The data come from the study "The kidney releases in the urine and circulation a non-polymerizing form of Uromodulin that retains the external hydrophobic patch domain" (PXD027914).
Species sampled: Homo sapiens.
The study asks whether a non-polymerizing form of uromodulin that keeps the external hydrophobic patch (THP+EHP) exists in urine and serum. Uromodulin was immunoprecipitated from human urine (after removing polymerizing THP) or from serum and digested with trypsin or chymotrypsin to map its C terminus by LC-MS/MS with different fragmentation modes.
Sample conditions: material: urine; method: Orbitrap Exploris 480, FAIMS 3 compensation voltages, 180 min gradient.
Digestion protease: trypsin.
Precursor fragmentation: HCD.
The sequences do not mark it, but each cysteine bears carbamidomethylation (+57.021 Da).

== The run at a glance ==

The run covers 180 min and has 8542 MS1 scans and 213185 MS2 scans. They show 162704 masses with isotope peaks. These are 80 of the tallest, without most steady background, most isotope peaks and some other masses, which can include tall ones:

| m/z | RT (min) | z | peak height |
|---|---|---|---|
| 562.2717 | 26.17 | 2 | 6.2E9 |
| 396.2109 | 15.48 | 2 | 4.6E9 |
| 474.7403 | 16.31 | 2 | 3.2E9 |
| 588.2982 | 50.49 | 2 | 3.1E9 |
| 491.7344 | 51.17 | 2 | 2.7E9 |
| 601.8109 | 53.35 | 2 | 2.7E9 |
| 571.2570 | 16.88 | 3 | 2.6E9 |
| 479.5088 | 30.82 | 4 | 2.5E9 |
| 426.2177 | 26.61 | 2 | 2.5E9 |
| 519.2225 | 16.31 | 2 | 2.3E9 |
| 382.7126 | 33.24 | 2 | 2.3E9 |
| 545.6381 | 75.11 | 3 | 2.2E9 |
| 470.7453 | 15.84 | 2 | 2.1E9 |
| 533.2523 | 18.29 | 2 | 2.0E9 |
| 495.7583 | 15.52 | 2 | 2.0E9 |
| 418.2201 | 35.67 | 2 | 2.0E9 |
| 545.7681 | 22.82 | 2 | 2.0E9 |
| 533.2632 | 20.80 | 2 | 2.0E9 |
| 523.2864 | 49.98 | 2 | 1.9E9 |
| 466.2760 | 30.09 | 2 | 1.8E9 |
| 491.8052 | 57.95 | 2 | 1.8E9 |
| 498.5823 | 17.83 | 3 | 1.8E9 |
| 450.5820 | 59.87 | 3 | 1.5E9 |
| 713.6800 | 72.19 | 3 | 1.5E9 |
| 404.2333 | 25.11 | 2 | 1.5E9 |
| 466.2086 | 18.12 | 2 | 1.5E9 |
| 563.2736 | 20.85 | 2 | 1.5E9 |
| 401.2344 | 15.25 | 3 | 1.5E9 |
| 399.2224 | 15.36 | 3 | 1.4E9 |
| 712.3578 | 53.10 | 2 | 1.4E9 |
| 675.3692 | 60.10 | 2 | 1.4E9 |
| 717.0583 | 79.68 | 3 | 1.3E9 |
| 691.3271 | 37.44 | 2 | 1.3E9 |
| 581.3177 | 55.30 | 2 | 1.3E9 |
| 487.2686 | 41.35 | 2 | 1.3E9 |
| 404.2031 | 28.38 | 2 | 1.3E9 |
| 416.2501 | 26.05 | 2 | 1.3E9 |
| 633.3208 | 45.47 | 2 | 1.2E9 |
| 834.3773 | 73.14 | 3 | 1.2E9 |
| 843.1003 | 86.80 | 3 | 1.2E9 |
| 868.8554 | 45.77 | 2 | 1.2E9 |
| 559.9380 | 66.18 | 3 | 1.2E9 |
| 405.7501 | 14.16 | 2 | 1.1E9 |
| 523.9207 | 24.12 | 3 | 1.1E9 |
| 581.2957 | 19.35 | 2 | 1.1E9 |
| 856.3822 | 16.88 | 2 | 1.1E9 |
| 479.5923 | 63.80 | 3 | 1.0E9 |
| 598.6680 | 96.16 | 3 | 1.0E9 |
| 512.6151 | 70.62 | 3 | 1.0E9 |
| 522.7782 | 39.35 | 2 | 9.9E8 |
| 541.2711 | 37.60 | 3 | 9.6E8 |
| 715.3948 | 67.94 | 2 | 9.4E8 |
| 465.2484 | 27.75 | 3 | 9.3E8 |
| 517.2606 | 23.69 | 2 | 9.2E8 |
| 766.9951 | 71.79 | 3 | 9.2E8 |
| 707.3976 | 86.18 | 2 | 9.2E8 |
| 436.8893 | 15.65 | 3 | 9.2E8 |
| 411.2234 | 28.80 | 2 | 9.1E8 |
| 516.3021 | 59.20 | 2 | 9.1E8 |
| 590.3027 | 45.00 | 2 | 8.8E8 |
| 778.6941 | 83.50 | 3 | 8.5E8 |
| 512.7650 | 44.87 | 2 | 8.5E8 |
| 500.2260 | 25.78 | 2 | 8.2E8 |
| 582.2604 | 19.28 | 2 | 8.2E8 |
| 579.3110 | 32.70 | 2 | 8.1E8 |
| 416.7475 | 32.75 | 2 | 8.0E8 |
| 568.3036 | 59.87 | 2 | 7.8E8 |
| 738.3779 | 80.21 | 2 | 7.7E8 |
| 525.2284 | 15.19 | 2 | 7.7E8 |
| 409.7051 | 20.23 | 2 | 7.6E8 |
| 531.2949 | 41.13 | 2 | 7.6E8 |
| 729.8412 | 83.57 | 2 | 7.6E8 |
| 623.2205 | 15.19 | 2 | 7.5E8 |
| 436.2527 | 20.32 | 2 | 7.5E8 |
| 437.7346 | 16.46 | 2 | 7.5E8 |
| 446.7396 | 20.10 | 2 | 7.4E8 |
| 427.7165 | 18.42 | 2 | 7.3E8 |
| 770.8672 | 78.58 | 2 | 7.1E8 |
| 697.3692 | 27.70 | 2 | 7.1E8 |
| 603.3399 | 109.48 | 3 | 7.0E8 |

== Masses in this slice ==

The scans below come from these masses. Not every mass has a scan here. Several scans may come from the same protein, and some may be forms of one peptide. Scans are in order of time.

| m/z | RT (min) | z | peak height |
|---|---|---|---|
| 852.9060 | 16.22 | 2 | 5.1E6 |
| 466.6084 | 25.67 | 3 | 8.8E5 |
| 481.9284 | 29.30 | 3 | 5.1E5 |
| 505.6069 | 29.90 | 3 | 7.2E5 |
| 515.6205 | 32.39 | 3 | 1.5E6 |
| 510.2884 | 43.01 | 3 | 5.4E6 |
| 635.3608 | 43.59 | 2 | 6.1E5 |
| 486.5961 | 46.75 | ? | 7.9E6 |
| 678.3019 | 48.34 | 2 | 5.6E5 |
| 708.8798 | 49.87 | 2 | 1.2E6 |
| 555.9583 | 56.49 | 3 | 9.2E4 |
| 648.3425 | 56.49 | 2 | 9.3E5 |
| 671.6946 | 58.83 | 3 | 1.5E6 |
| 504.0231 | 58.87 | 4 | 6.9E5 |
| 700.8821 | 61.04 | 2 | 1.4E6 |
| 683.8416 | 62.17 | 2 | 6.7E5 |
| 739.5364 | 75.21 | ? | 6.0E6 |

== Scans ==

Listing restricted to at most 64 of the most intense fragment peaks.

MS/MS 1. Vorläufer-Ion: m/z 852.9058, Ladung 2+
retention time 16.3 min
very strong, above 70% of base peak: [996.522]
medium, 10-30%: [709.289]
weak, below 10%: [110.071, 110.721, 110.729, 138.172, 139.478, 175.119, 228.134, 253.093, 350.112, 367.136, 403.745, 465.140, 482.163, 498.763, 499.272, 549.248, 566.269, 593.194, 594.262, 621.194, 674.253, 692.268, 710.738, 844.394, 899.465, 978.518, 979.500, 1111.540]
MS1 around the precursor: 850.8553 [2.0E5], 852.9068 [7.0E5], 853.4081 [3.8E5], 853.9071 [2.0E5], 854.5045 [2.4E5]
Matched peaks: {"imm. H": 110.071, "y1": 175.119, "b2": 228.134, "int HD": 253.093, "int DNH": 367.136, "int DNHD": 482.163, "y9(2+)": 498.763, "a5": 566.269, "b5": 594.262, "b6-17": 692.268, "b6": 709.289, "parent-17(2+)": 844.394, "y8": 899.465, "y9-18": 978.518, "y9-17": 979.500, "y9": 996.522, "y10": 1111.540}
Shortlist:
#1 VQDNHDPPNQSGLQR 90%

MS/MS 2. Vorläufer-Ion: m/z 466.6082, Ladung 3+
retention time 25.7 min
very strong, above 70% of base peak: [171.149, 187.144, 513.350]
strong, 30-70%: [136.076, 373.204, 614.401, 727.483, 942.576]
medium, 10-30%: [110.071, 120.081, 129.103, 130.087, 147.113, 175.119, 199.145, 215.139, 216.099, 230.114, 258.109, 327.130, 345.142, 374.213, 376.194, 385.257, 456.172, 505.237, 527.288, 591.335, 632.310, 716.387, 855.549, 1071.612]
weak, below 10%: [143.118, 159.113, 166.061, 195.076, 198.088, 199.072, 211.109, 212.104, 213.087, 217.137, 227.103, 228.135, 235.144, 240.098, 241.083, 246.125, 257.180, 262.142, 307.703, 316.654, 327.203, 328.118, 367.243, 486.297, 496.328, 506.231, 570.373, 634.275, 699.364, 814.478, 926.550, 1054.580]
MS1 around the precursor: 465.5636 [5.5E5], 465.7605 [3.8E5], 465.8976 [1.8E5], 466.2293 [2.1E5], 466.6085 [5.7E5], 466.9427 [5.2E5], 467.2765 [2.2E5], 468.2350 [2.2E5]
Matched peaks: {"y1-18": 129.103, "y1-17": 130.087, "y1": 147.113, "a2": 171.149, "int LT-28": 187.144, "int SQ-18": 198.088, "b2": 199.145, "int LT": 215.139, "int SQ": 216.099, "int VQ": 228.135, "int QE-28": 230.114, "int QE-18": 240.098, "y4(2+)": 257.180, "int QE": 258.109, "y5(2+)": 307.703, "int QES-18": 327.130, "b3": 327.203, "int QES": 345.142, "int PLR": 367.243, "y4-17": 496.328, "y4": 513.350, "y10-18(2+)": 591.335, "y5": 614.401, "y6": 727.483, "y7": 855.549, "y8": 942.576, "y9-17": 1054.580, "y9": 1071.612}
Shortlist:
#1 VVQESQLTPLRK 99%

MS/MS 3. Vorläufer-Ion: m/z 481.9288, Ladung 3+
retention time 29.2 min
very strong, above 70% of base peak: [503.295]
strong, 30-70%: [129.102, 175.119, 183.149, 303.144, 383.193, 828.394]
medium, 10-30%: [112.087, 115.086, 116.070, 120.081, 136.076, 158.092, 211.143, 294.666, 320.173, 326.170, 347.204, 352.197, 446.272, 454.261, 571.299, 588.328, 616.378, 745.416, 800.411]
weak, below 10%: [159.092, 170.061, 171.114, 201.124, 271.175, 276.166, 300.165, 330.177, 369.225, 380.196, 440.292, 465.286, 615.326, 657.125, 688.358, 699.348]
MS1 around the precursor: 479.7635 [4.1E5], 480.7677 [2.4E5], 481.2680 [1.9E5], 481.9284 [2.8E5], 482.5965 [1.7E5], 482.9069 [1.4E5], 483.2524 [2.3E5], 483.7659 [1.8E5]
Matched peaks: {"imm. R-17": 112.087, "imm. Y": 136.076, "y1-17": 158.092, "int LG": 171.114, "y1": 175.119, "y2": 276.166, "b2-17": 303.144, "b2": 320.173, "y3-17": 330.177, "y3": 347.204, "y4": 446.272, "y5": 503.295, "b5": 571.299, "y6": 616.378, "b6": 699.348, "y7": 745.416, "b7": 828.394}
Shortlist:
#1 YRPPGQELGVATR 99%

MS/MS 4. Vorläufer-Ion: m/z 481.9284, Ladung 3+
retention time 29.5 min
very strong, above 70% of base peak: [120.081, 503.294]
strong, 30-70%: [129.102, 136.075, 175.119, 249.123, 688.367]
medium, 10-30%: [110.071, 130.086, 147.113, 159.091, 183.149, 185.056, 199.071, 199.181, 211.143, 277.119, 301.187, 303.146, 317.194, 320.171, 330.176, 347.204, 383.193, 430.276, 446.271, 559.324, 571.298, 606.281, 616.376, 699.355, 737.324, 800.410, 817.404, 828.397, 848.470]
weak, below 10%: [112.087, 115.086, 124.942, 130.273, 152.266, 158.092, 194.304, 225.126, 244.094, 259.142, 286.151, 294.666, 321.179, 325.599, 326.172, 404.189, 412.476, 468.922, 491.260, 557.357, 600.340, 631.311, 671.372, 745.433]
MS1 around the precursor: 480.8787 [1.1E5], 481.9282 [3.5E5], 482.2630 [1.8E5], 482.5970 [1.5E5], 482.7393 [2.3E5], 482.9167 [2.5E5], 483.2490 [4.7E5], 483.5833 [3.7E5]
The same precursor as scan 3 and at about the same time. Recurring here: that scan's b5, b6, b7, y1, y3, y4, y5 and y6.
Matched peaks: {"imm. R-17": 112.087, "imm. Y": 136.075, "y1-17": 158.092, "y1": 175.119, "y2-17": 259.142, "b5(2+)": 286.151, "b2-17": 303.146, "b2": 320.171, "y3-17": 330.176, "y3": 347.204, "y4": 446.271, "y5": 503.294, "b5": 571.298, "y6": 616.376, "b6": 699.355, "b7": 828.397}
Shortlist:
#1 YRPPGQELGVATR 99%

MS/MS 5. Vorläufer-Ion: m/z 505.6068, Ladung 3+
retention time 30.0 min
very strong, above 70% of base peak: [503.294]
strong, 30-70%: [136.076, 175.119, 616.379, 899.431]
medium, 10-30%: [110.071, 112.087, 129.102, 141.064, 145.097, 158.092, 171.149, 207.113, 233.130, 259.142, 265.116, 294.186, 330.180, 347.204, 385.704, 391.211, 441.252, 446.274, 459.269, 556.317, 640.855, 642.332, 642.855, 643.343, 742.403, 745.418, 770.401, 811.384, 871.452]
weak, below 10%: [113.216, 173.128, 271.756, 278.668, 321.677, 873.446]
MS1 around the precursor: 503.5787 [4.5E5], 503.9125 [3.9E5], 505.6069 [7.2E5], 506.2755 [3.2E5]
Compared with scan 3, the neutral mass is about 71.03 Da heavier. The peaks in common include that scan's y1, y3, y4, y5, y6 and y7. Shifted by that mass: that scan's b2 to 391.211 (b3 here), b5 to 642.332 (b6 here), b7 to 899.431 (b8 here).
Matched peaks: {"imm. R-17": 112.087, "imm. Y": 136.076, "y1-17": 158.092, "y1": 175.119, "a2": 207.113, "y2-17": 259.142, "b6(2+)": 321.677, "y3-17": 330.180, "y3": 347.204, "b7(2+)": 385.704, "b3": 391.211, "y4": 446.274, "y5": 503.294, "y6": 616.379, "y12(2+)": 640.855, "b6": 642.332, "a7": 742.403, "y7": 745.418, "b7": 770.401, "b8": 899.431}
Shortlist:
#1 AYRPPGQELGVATR 99%

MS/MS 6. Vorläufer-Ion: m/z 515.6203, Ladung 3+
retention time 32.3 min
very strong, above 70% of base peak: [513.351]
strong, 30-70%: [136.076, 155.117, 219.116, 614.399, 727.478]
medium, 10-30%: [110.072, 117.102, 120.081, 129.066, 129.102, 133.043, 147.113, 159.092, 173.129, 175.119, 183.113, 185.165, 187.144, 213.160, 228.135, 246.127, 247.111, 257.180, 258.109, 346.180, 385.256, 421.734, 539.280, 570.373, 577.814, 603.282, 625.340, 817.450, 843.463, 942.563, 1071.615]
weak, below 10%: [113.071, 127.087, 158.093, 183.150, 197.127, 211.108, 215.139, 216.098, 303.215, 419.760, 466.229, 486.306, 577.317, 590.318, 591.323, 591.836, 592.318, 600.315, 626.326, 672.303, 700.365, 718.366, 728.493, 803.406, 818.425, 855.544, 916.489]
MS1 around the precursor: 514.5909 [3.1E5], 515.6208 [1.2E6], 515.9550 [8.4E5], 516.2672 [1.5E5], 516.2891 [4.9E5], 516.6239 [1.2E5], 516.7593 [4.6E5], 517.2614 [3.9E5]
Against scan 2, the neutral mass is about 147.04 Da heavier. Shared peaks include that scan's y1, y4, y4(2+), y5, y6, y7 and y9. Shifted by that mass: that scan's b2 to 346.180 (b3 here).
Matched peaks: {"y1-18": 129.102, "y1": 147.113, "b2-64": 183.113, "int LT-28": 187.144, "int LT-18": 197.127, "int LT": 215.139, "int SQ": 216.098, "a2": 219.116, "int VQ": 228.135, "b2": 247.111, "y4(2+)": 257.180, "int QE": 258.109, "y2": 303.215, "b3": 346.180, "y7-17(2+)": 419.760, "y4": 513.351, "b5-64": 539.280, "y10-17(2+)": 591.836, "b5": 603.282, "y5": 614.399, "b6-18": 672.303, "y6": 727.478, "y7": 855.544, "y9": 1071.615}
Shortlist:
#1 M[Oxidation]VVQESQLTPLRK 99%

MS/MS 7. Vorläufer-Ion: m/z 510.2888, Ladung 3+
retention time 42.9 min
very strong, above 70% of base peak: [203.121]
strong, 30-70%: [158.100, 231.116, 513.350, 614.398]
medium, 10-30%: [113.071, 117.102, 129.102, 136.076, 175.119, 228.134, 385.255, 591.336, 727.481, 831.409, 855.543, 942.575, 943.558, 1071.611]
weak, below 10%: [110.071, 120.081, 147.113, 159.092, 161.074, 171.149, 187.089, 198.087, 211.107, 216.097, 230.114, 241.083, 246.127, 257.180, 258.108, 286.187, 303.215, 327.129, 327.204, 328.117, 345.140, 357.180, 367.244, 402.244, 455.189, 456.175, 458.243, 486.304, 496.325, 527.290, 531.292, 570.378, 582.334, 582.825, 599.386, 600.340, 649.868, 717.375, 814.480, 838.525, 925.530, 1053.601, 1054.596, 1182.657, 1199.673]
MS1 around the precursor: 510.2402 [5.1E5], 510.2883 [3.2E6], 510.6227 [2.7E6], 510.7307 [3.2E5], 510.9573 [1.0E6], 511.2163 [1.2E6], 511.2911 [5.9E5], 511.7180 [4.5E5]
Compared with scan 6, the neutral mass is about 15.99 Da lighter. The peaks in common include scan 6's y1, y2, y4, y4(2+), y5, y6, y7 and y9. Shifted by that mass: that scan's b2 to 231.116.
Matched peaks: {"y1-18": 129.102, "y1": 147.113, "int SQ-18": 198.087, "a2": 203.121, "int SQ": 216.097, "int VQ": 228.134, "int QE-28": 230.114, "b2": 231.116, "y4(2+)": 257.180, "int QE": 258.108, "y2-17": 286.187, "y2": 303.215, "int QES-18": 327.129, "int VVQ": 327.204, "int QES": 345.140, "int PLR": 367.244, "b4": 458.243, "y4-17": 496.325, "y4": 513.350, "y10-18(2+)": 591.336, "y10(2+)": 600.340, "y5": 614.398, "y11(2+)": 649.868, "y6": 727.481, "y7-17": 838.525, "y7": 855.543, "y8": 942.575, "y9-18": 1053.601, "y9-17": 1054.596, "y9": 1071.611, "y10-17": 1182.657, "y10": 1199.673}
Shortlist:
#1 MVVQESQLTPLRK 99%

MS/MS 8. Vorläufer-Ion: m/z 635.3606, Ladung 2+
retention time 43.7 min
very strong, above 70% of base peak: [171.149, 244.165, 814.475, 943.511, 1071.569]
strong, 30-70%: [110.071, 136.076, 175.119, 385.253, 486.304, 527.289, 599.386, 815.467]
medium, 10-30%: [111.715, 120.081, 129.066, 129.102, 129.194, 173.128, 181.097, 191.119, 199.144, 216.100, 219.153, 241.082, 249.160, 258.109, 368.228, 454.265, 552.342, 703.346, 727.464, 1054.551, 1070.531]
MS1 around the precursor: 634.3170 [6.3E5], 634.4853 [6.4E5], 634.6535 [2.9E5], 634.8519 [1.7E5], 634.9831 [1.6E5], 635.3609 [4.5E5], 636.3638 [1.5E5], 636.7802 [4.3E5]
Compared with scan 2, this peptide measures about 128.10 Da lighter. The peaks in common include scan 2's b2. Moved by the same mass: scan 2's y4 to 385.253 (y3 here), y5 to 486.304 (y4 here), y6 to 599.386 (y5 here), y8 to 814.475 (y7 here), y9 to 943.511 (y8 here).
Matched peaks: {"a2": 171.149, "y1": 175.119, "b2": 199.144, "int QE": 258.109, "y3-17": 368.228, "y3": 385.253, "y4": 486.304, "y9-18(2+)": 527.289, "y5": 599.386, "y7": 814.475, "y8": 943.511, "y9-17": 1054.551, "y9": 1071.569}
Shortlist:
#1 VVQESQLTPLR 99%

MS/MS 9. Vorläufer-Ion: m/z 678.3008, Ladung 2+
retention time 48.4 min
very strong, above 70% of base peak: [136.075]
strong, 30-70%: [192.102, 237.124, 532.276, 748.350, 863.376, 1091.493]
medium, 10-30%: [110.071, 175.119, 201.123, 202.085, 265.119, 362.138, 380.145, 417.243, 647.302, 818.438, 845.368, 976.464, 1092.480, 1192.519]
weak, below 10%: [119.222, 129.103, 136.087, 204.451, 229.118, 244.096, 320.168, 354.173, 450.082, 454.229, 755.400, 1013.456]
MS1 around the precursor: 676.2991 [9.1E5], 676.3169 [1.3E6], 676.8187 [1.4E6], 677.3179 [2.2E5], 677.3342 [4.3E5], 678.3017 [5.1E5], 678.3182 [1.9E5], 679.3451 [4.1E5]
Matched peaks: {"imm. Y": 136.075, "int DL-28": 201.123, "int DL": 229.118, "a2": 237.124, "b2": 265.119, "b3-18": 362.138, "b3": 380.145, "y3": 417.243, "y4": 532.276, "y5": 647.302, "y6": 748.350, "y7-18": 845.368, "y7": 863.376, "y8": 976.464, "y9": 1091.493, "y10": 1192.519}
Shortlist:
#1 YTDLDTDDREL 99%

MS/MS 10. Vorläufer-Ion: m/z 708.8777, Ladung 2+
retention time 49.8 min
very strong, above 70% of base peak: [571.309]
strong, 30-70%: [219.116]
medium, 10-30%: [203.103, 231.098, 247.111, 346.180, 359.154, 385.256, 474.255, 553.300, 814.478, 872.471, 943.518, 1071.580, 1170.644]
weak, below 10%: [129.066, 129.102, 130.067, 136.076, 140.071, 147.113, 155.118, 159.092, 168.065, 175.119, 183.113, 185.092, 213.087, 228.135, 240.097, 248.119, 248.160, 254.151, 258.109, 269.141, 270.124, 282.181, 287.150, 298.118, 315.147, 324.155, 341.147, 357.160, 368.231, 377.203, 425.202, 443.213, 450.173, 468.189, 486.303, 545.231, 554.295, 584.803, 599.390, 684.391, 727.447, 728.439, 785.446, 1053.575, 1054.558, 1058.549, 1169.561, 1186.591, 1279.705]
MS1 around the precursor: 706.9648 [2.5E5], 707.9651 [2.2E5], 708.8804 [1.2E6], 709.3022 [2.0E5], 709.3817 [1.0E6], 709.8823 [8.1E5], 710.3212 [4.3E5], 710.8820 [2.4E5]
Against scan 6, the neutral mass is about 128.10 Da lighter. The peaks in common include scan 6's b2 and b3. Moved by the same mass: that scan's y2 to 175.119 (y1 here), y4 to 385.256 (y3 here), y5 to 486.303 (y4 here), y6 to 599.390 (y5 here), y7 to 727.447 (y6 here).
Matched peaks: {"y1": 175.119, "b2-64": 183.113, "a2": 219.116, "b2": 247.111, "b3-64": 282.181, "b3": 346.180, "y3-17": 368.231, "y3": 385.256, "y4": 486.303, "y5": 599.390, "y6": 727.447, "y7": 814.478, "y8": 943.518, "y9-18": 1053.575, "y9-17": 1054.558, "y9": 1071.580, "y10": 1170.644}
Shortlist:
#1 M[Oxidation]VVQESQLTPLR 99%
Probable second peptide in the scan: TEQWSTLPPETK [z=2] - y1 147.113, b2 231.098, y2 248.160, b3 359.154, y3 377.203, y4 474.255, y5 571.309, y6 684.391, y7 785.446, y8 872.471, y9 1058.549

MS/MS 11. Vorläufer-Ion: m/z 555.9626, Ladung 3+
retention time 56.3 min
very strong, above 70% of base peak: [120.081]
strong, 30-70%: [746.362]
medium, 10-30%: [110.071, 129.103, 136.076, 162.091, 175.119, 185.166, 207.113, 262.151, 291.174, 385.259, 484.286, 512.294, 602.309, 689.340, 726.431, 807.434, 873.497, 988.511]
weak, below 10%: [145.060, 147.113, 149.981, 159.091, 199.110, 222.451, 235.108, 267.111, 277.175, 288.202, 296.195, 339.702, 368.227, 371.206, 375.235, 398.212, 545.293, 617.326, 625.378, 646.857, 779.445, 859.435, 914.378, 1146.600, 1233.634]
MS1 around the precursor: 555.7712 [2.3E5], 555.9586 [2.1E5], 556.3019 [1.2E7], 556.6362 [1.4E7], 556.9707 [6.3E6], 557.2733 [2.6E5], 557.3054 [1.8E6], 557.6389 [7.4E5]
Matched peaks: {"y1": 175.119, "y2": 288.202, "b5(2+)": 291.174, "b6(2+)": 339.702, "y3-17": 368.227, "b3": 371.206, "y3": 385.259, "b4": 484.286, "y4": 545.293, "y5": 602.309, "y6": 689.340, "y7": 746.362, "a7": 779.445, "b7": 807.434, "y8": 859.435}
Shortlist:
#1 VDRLPPELGSGCPLR 99%

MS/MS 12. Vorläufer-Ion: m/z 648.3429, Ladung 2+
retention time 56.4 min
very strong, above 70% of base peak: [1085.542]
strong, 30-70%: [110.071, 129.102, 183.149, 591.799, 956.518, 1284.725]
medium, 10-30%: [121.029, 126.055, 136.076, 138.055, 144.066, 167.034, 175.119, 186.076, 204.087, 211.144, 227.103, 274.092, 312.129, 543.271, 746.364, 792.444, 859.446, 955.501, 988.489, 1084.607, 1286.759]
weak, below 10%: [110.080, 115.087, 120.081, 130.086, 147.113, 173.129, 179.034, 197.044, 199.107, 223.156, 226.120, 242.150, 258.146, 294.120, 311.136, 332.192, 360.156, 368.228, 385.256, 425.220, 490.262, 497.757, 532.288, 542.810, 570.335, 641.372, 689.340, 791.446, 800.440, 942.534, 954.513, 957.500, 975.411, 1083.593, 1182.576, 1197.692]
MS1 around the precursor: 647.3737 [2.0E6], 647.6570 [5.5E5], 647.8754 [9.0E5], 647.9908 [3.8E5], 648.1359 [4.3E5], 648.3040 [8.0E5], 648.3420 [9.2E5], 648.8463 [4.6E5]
Compared with scan 11, this peptide measures about 370.19 Da lighter. The peaks in common include scan 11's y1, y3, y6, y7 and y8.
Matched peaks: {"y1": 175.119, "a2": 183.149, "b2": 211.144, "int LGS": 258.146, "y3-17": 368.228, "y3": 385.256, "y10(2+)": 543.271, "y11(2+)": 591.799, "y6": 689.340, "y7": 746.364, "y8": 859.446, "y9": 988.489, "y10": 1085.542}
Shortlist:
#1 LPPELGSGCPLR 99%

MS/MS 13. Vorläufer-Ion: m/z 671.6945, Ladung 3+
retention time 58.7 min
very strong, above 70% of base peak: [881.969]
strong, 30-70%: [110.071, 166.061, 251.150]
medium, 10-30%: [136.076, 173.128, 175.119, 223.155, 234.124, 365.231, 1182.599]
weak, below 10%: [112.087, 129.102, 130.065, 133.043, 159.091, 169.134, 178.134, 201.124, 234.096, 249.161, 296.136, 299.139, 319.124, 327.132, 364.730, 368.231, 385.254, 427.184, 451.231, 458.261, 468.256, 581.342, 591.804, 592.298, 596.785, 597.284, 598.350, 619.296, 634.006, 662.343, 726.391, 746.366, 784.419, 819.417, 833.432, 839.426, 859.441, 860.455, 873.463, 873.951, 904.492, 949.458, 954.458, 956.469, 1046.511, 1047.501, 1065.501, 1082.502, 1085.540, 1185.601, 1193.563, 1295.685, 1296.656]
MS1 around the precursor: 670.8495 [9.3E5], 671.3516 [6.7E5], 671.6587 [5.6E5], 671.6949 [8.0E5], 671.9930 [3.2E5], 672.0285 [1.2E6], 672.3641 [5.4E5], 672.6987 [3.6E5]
Compared with scan 11, this peptide measures about 347.20 Da heavier. Shared peaks include scan 11's y1, y3, y7 and y8.
Matched peaks: {"imm. H": 110.071, "imm. R-17": 112.087, "imm. C(cam)": 133.043, "y1": 175.119, "a2": 223.155, "b2": 251.150, "y3-17": 368.231, "y3": 385.254, "int PVDR": 468.256, "int PVDRL": 581.342, "y11(2+)": 591.804, "y13(2+)": 726.391, "y7": 746.366, "y15(2+)": 833.432, "y8": 859.441, "y16-17(2+)": 873.463, "y16(2+)": 881.969, "y10": 1085.540, "y11": 1182.599, "y12": 1295.685}
Shortlist:
#1 IHPVDRLPPELGSGCPLR 99%

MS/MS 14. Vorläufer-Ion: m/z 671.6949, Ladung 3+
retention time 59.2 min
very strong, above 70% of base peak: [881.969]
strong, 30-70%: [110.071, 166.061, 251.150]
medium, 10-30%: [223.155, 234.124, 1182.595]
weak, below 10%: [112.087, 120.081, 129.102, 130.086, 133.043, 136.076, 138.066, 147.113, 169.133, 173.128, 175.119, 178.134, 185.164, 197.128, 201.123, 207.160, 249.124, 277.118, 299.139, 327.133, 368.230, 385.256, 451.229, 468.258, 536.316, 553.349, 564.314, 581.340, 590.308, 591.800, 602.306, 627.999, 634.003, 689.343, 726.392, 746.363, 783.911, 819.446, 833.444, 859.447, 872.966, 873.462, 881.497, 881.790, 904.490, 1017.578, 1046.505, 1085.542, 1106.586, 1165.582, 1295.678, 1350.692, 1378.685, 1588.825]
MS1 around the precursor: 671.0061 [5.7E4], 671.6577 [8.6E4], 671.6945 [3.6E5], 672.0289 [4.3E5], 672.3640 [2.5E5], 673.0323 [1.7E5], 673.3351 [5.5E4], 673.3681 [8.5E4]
Same precursor as scan 13. Shared peaks include scan 13's y8, y10, y11, y11(2+), y12, y13(2+), y15(2+) and y16(2+).
Matched peaks: {"imm. H": 110.071, "imm. R-17": 112.087, "imm. C(cam)": 133.043, "int PV-28": 169.133, "y1": 175.119, "int PV": 197.128, "a2": 223.155, "b2": 251.150, "y3-17": 368.230, "y3": 385.256, "int PVDR": 468.258, "int PVDRL": 581.340, "y11(2+)": 591.800, "y5": 602.306, "y17(3+)": 634.003, "y6": 689.343, "y13(2+)": 726.392, "y7": 746.363, "y14(2+)": 783.911, "y15(2+)": 833.444, "y8": 859.447, "y16-18(2+)": 872.966, "y16-17(2+)": 873.462, "y16(2+)": 881.969, "y10": 1085.542, "y11": 1182.595, "y12": 1295.678}
Shortlist:
#1 IHPVDRLPPELGSGCPLR 99%

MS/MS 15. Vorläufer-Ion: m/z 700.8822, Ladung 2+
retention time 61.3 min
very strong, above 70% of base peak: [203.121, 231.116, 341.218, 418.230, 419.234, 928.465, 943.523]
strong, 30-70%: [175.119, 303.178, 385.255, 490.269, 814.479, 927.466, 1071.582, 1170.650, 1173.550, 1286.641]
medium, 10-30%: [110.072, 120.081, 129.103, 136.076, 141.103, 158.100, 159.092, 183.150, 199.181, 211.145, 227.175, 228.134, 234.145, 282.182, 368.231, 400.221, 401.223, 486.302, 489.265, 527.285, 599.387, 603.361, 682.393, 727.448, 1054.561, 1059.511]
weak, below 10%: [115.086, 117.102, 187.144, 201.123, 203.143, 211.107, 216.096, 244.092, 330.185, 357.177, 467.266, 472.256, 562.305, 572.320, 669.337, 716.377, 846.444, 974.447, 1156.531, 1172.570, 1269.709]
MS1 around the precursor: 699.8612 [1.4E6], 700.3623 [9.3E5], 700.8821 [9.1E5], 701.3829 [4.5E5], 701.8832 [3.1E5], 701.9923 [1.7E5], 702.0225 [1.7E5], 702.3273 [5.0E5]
Compared with scan 10, this peptide measures about 15.99 Da lighter. The peaks in common include scan 10's y3, y4, y5, y6, y7, y8, y9 and y10. Shifted by that mass: scan 10's b2 to 231.116, b3 to 330.185.
Matched peaks: {"y1": 175.119, "a2": 203.121, "b2": 231.116, "b3": 330.185, "int VQE": 357.177, "y3-17": 368.231, "y3": 385.255, "y4": 486.302, "y9-18(2+)": 527.285, "y5": 599.387, "y6": 727.448, "y7": 814.479, "y8": 943.523, "y9-17": 1054.561, "y9": 1071.582, "y10": 1170.650, "y11": 1269.709}
Shortlist:
#1 MVVQESQLTPLR 99%

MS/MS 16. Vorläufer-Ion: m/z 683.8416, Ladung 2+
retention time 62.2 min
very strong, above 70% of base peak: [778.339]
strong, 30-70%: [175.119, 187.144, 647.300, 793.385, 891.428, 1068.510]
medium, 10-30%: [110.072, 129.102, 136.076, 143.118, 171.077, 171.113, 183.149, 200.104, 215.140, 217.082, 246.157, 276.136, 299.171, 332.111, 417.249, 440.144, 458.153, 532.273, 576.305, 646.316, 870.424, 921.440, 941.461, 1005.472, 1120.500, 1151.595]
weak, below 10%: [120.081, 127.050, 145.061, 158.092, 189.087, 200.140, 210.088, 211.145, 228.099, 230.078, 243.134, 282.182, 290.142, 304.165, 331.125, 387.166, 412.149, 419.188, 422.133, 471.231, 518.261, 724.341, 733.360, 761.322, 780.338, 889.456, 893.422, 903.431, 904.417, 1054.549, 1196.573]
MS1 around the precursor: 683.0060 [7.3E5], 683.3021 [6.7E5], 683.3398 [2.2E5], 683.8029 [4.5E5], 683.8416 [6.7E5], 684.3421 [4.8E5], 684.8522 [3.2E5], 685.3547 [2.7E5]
Matched peaks: {"imm. F": 120.081, "a2": 143.118, "y1-17": 158.092, "b2": 171.113, "y1": 175.119, "y2": 290.142, "b3": 299.171, "y3": 419.188, "y4": 518.261, "y5": 646.316, "y6": 793.385, "y7-18": 903.431, "y7-17": 904.417, "y7": 921.440, "y8": 1068.510, "y9": 1196.573}
Shortlist:
#1 VAQFQFQVEDR 99%
Probable second peptide in the scan: GSTDNLMDDIER [z=2] - b2 145.061, y4 532.273, y5 647.300, y6 778.339, y7 891.428, y8 1005.472, y9 1120.500

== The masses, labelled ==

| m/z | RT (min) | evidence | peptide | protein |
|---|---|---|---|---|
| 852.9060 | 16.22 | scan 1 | VQDNHDPPNQSGLQR | FREM2 |
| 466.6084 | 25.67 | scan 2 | VVQESQLTPLRK | FREM2 |
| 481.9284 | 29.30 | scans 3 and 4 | YRPPGQELGVATR | FREM2 |
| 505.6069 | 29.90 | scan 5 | AYRPPGQELGVATR | FREM2 |
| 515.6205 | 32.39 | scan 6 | M[Oxidation]VVQESQLTPLRK | FREM2 |
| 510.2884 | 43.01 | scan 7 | MVVQESQLTPLRK | FREM2 |
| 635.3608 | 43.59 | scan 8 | VVQESQLTPLR | FREM2 |
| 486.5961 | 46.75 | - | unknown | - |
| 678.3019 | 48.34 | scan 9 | YTDLDTDDREL | FREM2 |
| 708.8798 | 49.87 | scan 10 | M[Oxidation]VVQESQLTPLR | FREM2 |
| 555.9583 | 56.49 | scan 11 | VDRLPPELGSGCPLR | FREM2 |
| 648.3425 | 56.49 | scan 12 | LPPELGSGCPLR | FREM2 |
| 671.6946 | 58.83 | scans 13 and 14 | IHPVDRLPPELGSGCPLR | FREM2 |
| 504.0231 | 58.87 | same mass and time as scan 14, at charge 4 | IHPVDRLPPELGSGCPLR | FREM2 |
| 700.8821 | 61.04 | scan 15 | MVVQESQLTPLR | FREM2 |
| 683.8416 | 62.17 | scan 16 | VAQFQFQVEDR | FREM2 |
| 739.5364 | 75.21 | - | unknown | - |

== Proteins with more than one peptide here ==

- Scans 1, 2, 3, 4, 5, 6, 7, 8, 9, 10, 11, 12, 13, 14, 15 and 16: 12 peptides of FRAS1-related extracellular matrix protein 2 (FREM2, Q5SZK8). These scans cover residues 674-688, 693-723, 728-738 and 785-809 of its 3169 residues.